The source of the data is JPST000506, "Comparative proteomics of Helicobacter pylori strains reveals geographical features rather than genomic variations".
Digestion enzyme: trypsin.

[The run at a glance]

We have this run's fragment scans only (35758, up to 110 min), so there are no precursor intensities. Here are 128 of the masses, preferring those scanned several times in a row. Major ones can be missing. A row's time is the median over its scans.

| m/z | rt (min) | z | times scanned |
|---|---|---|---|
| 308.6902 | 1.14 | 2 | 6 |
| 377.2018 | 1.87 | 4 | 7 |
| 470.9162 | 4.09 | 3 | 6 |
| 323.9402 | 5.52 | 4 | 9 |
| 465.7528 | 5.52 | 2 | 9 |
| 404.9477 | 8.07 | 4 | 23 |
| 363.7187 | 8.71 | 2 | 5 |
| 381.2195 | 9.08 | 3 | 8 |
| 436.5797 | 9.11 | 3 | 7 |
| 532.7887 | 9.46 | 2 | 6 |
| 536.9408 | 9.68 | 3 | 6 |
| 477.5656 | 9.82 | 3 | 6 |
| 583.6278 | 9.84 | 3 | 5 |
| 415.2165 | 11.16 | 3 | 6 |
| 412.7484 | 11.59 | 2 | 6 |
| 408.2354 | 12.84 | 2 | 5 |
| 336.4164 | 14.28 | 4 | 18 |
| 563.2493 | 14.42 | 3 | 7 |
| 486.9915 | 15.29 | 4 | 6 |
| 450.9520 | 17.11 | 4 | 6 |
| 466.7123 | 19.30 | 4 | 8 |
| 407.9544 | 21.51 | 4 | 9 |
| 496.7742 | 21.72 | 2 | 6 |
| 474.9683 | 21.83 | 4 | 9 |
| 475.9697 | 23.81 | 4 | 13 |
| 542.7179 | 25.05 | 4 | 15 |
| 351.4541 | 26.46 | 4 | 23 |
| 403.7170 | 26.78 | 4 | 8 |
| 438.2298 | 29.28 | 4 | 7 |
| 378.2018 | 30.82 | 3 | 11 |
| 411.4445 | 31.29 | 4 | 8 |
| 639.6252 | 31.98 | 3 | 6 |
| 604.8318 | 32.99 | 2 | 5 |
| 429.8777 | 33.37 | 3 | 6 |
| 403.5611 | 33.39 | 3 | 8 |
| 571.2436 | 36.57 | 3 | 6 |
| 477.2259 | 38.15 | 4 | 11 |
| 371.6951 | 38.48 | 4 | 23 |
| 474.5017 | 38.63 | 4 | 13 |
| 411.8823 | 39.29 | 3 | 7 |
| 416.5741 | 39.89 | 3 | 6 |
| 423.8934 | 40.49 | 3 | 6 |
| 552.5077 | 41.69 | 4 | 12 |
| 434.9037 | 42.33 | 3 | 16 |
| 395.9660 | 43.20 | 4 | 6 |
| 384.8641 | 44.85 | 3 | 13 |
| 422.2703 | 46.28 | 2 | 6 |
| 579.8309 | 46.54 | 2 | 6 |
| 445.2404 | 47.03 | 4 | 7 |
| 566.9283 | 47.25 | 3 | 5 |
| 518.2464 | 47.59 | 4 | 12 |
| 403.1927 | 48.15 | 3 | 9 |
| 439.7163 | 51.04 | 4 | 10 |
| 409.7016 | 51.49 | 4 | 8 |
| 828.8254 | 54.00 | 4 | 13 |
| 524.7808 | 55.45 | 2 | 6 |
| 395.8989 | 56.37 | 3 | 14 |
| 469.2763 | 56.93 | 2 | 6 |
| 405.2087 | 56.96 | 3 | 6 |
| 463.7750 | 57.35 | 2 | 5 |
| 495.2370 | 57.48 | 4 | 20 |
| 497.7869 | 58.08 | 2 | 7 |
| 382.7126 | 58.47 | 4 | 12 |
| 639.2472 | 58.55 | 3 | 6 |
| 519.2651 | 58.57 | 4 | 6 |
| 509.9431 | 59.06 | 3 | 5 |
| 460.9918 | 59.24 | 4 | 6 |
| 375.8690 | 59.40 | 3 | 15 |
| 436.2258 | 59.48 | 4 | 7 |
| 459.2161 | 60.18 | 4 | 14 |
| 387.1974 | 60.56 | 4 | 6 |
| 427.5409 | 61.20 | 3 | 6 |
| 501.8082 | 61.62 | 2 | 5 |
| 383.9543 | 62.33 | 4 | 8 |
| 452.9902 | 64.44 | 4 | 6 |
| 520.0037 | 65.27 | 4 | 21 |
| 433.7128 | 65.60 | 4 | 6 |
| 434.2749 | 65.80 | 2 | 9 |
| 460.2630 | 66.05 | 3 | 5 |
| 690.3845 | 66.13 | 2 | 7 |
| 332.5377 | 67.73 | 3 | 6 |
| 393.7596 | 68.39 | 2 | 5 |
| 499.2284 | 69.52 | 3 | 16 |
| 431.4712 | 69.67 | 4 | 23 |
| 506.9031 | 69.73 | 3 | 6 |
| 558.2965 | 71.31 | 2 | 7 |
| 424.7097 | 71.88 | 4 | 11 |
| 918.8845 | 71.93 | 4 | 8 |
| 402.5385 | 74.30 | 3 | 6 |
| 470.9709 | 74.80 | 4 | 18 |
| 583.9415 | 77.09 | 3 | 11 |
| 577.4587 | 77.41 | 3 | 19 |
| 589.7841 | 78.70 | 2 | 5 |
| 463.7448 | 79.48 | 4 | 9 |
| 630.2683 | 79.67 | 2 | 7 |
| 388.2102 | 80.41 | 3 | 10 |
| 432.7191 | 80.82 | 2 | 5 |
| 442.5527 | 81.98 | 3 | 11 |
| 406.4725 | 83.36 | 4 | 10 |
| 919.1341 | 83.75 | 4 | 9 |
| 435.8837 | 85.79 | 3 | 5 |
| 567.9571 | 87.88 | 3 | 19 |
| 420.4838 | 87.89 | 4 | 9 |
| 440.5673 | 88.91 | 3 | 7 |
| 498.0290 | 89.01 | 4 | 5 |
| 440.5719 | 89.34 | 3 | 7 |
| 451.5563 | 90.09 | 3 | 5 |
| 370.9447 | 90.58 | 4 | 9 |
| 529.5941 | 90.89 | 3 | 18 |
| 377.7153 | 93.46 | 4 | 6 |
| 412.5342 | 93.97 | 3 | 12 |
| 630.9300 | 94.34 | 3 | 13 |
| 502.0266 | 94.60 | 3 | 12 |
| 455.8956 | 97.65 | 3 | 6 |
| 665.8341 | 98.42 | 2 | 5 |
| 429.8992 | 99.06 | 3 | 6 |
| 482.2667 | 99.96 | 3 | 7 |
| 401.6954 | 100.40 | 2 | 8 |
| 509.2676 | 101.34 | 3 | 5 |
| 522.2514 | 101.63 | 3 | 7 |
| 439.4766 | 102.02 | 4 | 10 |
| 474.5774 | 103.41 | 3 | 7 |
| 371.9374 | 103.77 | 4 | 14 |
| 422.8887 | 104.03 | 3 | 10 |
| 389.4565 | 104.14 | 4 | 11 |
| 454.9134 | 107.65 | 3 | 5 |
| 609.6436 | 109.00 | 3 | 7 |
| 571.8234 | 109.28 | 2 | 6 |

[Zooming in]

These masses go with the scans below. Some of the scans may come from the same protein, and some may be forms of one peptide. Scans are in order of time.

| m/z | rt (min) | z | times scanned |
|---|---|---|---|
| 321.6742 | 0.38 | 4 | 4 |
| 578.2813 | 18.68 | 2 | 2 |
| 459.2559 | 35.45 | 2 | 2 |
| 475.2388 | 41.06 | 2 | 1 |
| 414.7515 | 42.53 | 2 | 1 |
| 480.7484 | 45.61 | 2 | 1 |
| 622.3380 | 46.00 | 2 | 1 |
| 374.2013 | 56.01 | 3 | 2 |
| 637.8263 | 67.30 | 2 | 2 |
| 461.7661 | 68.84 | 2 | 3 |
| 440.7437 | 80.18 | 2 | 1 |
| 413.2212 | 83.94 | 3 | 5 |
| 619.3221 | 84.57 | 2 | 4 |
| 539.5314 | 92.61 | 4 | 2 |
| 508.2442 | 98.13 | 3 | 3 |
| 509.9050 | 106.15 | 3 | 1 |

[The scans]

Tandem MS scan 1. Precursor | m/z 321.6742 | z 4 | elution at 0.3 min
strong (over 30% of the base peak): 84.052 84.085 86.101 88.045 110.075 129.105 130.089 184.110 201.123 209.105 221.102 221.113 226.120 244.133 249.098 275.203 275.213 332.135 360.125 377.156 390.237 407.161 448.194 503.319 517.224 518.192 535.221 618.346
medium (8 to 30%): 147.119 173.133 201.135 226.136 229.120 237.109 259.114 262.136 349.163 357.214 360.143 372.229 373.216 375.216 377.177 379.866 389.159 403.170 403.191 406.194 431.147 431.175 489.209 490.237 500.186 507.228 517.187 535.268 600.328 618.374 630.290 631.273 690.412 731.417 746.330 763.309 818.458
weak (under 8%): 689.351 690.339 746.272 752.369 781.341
Peptide candidates:
- EQHASLDLDKK (very strong, 99%)
Source protein: Large ribosomal subunit protein bL9 (rplI, A0AB37UXW9)
Matched peaks: 390.24 is y3, 618.35 is y5, 448.19 is b4-H2O, 377.16 is b3-H2O, 503.32 is y4, 275.20 is y2, 130.09 is y1-NH3, 535.22 is b5-H2O, 372.23 is y3-H2O, 731.42 is y6, 600.33 is y5-H2O, 357.21 is y6-H2O^2, 818.46 is y7, 781.34 is b7

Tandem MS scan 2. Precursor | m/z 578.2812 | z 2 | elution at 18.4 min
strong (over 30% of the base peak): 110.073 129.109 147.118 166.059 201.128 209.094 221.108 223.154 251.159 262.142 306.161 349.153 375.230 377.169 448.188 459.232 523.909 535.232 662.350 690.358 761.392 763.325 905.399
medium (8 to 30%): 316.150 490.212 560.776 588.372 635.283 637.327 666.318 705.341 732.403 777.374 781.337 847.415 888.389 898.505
Peptide candidates:
- EQHASLDLDK (strong, 95%)
Source protein: Large ribosomal subunit protein bL9 (rplI, A0AB37UXW9)
Matched peaks: 110.07 is immonium H, 763.33 is b7-H2O, 761.39 is y7, 262.14 is y2, 375.23 is y3, 535.23 is b5-H2O, 690.36 is y6, 448.19 is b4-H2O, 316.15 is SLD internal, 781.34 is b7, 666.32 is b6

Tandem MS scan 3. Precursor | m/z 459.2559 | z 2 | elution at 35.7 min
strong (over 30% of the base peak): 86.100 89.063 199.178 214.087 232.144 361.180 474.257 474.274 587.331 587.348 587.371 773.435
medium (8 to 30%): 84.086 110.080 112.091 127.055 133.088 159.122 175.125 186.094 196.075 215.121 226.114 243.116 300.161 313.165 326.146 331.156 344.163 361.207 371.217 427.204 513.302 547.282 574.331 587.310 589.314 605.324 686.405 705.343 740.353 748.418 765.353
Peptide candidates:
- GSSVLIEGR (very strong, 99%)
Source protein: Single-stranded DNA-binding protein (ssb, O25841)
Matched peaks: 587.35 is y5, 232.14 is y2, 474.27 is y4, 773.44 is y7, 361.18 is y3, 686.41 is y6, 331.16 is b4, 344.16 is y3-NH3

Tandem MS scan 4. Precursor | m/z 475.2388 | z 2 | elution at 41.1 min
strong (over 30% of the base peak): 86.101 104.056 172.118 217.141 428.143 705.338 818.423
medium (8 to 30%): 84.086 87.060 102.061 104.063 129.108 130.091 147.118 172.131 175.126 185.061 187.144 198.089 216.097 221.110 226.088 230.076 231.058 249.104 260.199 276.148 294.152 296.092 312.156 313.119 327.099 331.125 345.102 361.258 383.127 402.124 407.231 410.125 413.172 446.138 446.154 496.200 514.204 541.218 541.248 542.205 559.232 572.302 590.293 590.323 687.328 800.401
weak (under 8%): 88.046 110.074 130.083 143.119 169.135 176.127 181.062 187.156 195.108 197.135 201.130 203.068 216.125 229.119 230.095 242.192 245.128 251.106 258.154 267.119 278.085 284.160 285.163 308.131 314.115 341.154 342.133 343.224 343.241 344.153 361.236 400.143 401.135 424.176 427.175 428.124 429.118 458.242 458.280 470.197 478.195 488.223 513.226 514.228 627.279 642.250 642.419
Peptide candidates:
- MLDDNTLK (strong, 95%)
Source protein: Energy transducer TonB (C2842_03025, A0AAC8N023)
Matched peaks: 217.14 is a2, 705.34 is y6, 818.42 is y7, 590.32 is y5, 260.20 is y2, 345.10 is DDN internal, 331.13 is DNT internal, 572.30 is y5-H2O, 687.33 is y6-H2O, 800.40 is y7-H2O, 245.13 is b2

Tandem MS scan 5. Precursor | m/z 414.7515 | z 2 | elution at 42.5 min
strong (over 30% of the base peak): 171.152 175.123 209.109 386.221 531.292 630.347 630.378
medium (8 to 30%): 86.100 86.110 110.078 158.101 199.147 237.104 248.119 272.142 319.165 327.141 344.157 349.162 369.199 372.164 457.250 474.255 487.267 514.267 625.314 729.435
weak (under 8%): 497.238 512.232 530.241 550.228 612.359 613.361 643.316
Peptide candidates:
- VVVGIGER (strong, 90%)
Source protein: Hydrogenase/urease maturation factor HypA (hypA, P0A0U4)
Matched peaks: 630.35 is y6, 531.29 is y5, 171.15 is a2, 199.15 is b2, 344.16 is y3-NH3, 514.27 is y5-NH3, 729.44 is y7

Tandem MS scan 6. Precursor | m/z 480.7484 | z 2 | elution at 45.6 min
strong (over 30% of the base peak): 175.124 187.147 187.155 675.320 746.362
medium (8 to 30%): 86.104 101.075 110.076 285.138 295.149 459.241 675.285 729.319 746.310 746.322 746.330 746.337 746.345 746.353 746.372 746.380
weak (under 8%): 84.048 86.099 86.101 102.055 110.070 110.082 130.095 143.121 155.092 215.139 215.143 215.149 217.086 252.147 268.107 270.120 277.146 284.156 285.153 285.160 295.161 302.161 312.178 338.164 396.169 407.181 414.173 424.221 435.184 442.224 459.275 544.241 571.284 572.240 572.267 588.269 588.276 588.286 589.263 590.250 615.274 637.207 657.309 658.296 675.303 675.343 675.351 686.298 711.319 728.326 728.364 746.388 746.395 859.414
Peptide candidates:
- TLASEFHR (very strong, 99%)
Source protein: Arginine--tRNA ligase (argS, A0AAE7AN45)
Matched peaks: 746.36 is y6, 675.32 is y5, 459.24 is y3, 295.15 is y2-NH3, 215.14 is b2, 442.22 is y3-NH3, 658.30 is y5-NH3, 312.18 is y2, 110.07 is immonium H, 338.16 is y5^2, 657.31 is y5-H2O, 102.06 is immonium E, 435.18 is ASEF internal, 588.29 is y4

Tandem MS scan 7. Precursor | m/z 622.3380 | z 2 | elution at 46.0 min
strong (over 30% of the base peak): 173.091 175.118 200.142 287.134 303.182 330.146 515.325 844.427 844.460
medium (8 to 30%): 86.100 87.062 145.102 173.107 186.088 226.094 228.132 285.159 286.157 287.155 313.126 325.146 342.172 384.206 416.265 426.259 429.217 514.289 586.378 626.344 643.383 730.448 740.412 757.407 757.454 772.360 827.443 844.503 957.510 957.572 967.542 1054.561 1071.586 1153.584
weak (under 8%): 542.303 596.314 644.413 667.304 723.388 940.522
Peptide candidates:
- TANISNQVIQR (very strong, 99%)
Source protein: Adenylosuccinate lyase (purB, P56468)
Matched peaks: 844.46 is y7, 515.33 is y4, 175.12 is y1, 303.18 is y2, 173.09 is b2, 287.13 is b3, 643.38 is y5, 416.27 is y3, 1071.59 is y9, 1054.56 is y9-NH3, 740.41 is y6-NH3, 827.44 is y7-NH3, 940.52 is y8-NH3

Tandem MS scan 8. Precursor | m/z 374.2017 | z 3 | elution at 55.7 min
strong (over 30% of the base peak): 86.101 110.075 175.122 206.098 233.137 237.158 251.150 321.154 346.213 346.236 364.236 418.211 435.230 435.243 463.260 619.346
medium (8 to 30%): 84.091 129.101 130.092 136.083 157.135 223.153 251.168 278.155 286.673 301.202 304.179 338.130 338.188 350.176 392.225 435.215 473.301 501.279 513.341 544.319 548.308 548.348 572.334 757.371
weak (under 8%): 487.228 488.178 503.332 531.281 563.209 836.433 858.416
Peptide candidates: unknown

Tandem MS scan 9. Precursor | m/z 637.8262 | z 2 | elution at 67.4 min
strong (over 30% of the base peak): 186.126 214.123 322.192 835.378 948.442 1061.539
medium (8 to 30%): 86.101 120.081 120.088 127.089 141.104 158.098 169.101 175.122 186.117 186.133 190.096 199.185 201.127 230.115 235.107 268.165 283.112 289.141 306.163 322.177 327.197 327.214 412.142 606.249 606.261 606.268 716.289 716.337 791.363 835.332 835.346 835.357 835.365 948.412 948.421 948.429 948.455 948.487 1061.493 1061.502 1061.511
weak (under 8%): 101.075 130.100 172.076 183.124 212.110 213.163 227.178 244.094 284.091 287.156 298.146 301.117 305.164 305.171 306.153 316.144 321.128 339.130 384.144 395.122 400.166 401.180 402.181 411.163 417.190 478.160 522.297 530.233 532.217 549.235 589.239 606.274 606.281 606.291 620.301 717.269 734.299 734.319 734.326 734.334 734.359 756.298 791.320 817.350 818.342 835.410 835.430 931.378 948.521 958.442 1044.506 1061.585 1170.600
Peptide candidates:
- NVIITQGNEMR (very strong, 99%)
Source protein: Hydrogenase/urease maturation factor HypA (hypA, P0A0U4)
Matched peaks: 186.13 is a2, 1061.54 is y9, 835.38 is y7, 175.12 is y1, 306.16 is y2, 327.20 is b3, 948.46 is y8, 606.27 is y5, 549.24 is y4, 818.34 is y7-NH3, 734.33 is y6, 532.22 is y4-NH3, 301.12 is GNE internal, 401.18 is TQGN internal, 1044.51 is y9-NH3, 589.24 is y5-NH3, 817.35 is y7-H2O, 417.19 is y3-H2O

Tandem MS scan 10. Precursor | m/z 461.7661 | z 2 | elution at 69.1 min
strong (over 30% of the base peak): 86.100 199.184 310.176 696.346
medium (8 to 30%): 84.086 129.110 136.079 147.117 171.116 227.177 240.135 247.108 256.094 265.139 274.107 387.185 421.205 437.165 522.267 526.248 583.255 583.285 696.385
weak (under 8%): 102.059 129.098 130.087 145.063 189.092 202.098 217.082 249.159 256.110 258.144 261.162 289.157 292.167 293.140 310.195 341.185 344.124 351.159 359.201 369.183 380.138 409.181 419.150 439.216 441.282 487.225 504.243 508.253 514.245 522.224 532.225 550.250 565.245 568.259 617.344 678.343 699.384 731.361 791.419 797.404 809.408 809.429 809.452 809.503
Peptide candidates:
- IIIGSEYK (very strong, 98%)
Source protein: Energy transducer TonB (C2842_03025, A0AAC8N023)
Matched peaks: 696.35 is y6, 199.18 is a2, 310.18 is y2, 227.18 is b2, 421.21 is y3-H2O, 387.19 is IGSE internal, 437.17 is GSEY internal, 240.14 is IGS-H2O internal, 526.25 is y4, 258.14 is IGS internal, 439.22 is y3, 130.09 is y1-NH3, 292.17 is y2-H2O, 809.45 is y7, 678.34 is y6-H2O, 791.42 is y7-H2O

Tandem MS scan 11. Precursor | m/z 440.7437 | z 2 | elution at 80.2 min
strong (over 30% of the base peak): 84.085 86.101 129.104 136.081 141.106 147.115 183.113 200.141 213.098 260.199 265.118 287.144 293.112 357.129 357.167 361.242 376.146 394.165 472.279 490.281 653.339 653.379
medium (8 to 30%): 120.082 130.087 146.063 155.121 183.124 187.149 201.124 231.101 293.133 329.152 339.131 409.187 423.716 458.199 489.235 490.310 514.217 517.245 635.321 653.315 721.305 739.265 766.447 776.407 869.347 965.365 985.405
Peptide candidates:
- NLYETLK (very strong, 99%)
Source protein: Adenylosuccinate lyase (purB, P56468)
Matched peaks: 200.14 is a2, 147.12 is y1, 653.34 is y5, 361.24 is y3, 490.28 is y4, 260.20 is y2, 472.28 is y4-H2O, 130.09 is y1-NH3, 766.45 is y6

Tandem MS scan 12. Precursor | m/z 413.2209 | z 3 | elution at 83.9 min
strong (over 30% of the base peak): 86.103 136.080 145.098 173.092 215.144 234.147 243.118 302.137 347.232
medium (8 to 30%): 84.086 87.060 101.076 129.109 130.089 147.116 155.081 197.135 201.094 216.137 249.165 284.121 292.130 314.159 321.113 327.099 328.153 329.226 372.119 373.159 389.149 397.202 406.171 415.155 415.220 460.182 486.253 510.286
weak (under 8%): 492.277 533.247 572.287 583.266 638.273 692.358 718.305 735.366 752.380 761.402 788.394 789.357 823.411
Peptide candidates:
- TAEIANQYLSK (very strong, 99%)
Source protein: Single-stranded DNA-binding protein (ssb, O25841)
Matched peaks: 302.14 is b3, 234.15 is y2, 173.09 is b2, 145.10 is a2, 347.23 is y3, 415.22 is b4, 510.29 is y4, 216.14 is y2-H2O, 147.12 is y1, 155.08 is b2-H2O, 397.20 is b4-H2O, 406.17 is NQY internal, 284.12 is b3-H2O, 486.25 is b5, 292.13 is QY internal, 492.28 is y4-H2O, 583.27 is b6-NH3, 735.37 is y6-NH3, 752.38 is y6

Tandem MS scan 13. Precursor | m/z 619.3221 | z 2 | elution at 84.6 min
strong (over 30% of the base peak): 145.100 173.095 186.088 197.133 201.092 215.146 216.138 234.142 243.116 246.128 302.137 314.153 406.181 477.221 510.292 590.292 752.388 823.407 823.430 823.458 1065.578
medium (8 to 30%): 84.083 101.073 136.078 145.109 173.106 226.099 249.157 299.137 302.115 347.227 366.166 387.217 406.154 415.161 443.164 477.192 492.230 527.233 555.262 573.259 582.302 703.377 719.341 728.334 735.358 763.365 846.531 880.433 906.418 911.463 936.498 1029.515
Same neutral mass as scan 12, at another charge. The peaks in common include scan 12's b2, b3, y2, y3, y4 and y6.
Peptide candidates:
- TAEIANQYLSK (very strong, 99%)
Source protein: Single-stranded DNA-binding protein (ssb, O25841)
Matched peaks: 173.10 is b2, 145.10 is a2, 302.14 is b3, 823.43 is y7, 234.14 is y2, 1065.58 is y9, 510.29 is y4, 216.14 is y2-H2O, 752.39 is y6, 347.23 is y3, 936.50 is y8, 136.08 is immonium Y, 735.36 is y6-NH3

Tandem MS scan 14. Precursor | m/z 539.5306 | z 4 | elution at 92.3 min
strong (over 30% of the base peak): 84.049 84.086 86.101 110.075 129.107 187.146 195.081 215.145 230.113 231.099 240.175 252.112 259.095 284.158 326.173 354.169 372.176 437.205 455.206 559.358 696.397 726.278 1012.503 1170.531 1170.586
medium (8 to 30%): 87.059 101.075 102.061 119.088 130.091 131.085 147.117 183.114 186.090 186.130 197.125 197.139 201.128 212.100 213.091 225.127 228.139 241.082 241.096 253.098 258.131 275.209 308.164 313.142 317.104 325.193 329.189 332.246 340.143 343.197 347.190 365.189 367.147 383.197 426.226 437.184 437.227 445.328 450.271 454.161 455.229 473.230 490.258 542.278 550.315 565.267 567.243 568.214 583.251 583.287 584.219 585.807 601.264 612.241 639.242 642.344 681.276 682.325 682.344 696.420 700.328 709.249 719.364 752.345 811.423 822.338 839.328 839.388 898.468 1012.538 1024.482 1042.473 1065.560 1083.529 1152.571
Peptide candidates:
- EEITERLKEQHASLDLDK at M+1 (weak, 60%)
Source protein: Large ribosomal subunit protein bL9 (rplI, A0AB37UXW9), if the peptide is right
Matched peaks: 259.10 is b2, 354.17 is b3-H2O, 372.18 is b3, 110.08 is immonium H, 231.10 is a2, 241.08 is b2-H2O, 473.23 is b4, 490.26 is y4, 898.47 is y8, 642.34 is y11^2

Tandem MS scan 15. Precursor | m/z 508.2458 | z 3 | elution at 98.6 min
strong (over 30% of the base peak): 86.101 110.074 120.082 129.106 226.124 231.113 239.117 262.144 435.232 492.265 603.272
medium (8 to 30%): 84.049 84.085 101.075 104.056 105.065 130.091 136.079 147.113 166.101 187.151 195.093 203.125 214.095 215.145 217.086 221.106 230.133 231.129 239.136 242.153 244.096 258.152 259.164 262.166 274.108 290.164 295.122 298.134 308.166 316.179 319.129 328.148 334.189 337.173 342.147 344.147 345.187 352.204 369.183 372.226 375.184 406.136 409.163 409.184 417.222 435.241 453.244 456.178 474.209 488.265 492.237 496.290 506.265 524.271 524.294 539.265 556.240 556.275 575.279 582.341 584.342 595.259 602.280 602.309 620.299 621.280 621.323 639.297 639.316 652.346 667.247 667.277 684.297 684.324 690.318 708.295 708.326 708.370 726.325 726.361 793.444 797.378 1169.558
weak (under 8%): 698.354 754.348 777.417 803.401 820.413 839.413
Peptide candidates:
- HTITADSLQFM[Oxidation]DK (very strong, 99%)
Source protein: Single-stranded DNA-binding protein (ssb, O25841)
Matched peaks: 239.12 is b2, 262.14 is y2, 435.23 is b4-H2O, 120.08 is immonium F, 110.07 is immonium H, 506.27 is b5-H2O, 556.24 is y4, 667.28 is y5-NH3, 147.11 is y1, 684.30 is y5, 708.33 is b7-H2O, 639.32 is b6, 453.24 is b4, 352.20 is b3, 221.11 is b2-H2O, 334.19 is b3-H2O, 797.38 is y6, 684.32 is y12-H2O^2, 839.41 is b8

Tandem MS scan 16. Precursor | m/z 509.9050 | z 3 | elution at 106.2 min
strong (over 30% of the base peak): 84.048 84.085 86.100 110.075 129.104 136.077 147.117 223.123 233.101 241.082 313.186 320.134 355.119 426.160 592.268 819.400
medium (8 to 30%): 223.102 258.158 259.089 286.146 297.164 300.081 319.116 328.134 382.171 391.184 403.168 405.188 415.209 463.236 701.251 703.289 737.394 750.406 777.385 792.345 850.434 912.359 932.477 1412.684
Peptide candidates:
- EESYSIVQENAMK (strong, 90%)
Source protein: Adenylosuccinate lyase (purB, P56468)
Matched peaks: 136.08 is immonium Y, 592.27 is y5, 241.08 is b2-H2O, 819.40 is y7, 463.24 is y4, 259.09 is b2, 703.29 is y6-NH3, 932.48 is y8

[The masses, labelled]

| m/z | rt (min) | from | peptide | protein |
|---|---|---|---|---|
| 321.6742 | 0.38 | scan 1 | EQHASLDLDKK | rplI |
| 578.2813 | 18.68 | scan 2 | EQHASLDLDK | rplI |
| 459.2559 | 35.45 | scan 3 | GSSVLIEGR | ssb |
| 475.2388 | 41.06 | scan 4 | MLDDNTLK | Energy transducer TonB (A0AAC8N023) |
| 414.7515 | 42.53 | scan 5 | VVVGIGER | hypA |
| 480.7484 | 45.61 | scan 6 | TLASEFHR | argS |
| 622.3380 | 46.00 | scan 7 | TANISNQVIQR | purB |
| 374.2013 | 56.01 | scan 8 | not assigned | - |
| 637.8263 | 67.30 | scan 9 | NVIITQGNEMR | hypA |
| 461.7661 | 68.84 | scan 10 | IIIGSEYK | Energy transducer TonB (A0AAC8N023) |
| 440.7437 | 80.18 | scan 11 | NLYETLK | purB |
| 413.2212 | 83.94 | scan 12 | TAEIANQYLSK | ssb |
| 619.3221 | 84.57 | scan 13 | TAEIANQYLSK | ssb |
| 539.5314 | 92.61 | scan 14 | EEITERLKEQHASLDLDK at M+1 (uncertain) | rplI, if the peptide is right |
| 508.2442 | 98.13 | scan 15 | HTITADSLQFM[Oxidation]DK | ssb |
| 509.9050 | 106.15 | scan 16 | EESYSIVQENAMK | purB |

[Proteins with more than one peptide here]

- Scans 1 and 2: 2 peptides of Large ribosomal subunit protein bL9 (rplI, A0AB37UXW9). These scans cover residues 105-115 of its 150 residues. Scan 14 may belong here too.
- Scans 3, 12, 13 and 15: 3 peptides of Single-stranded DNA-binding protein (ssb, O25841). These scans cover residues 59-78 and 95-107 of its 179 residues.
- Scans 4 and 10: 2 peptides of Energy transducer TonB (C2842_03025, A0AAC8N023). These scans cover residues 280-295 of its 324 residues.
- Scans 5 and 9: 2 peptides of Hydrogenase/urease maturation factor HypA (hypA, P0A0U4). These scans cover residues 29-36 and 98-108 of its 117 residues.
- Scans 7, 11 and 16: 3 peptides of Adenylosuccinate lyase (purB, P56468). These scans cover residues 119-125, 206-216 and 369-381 of its 440 residues.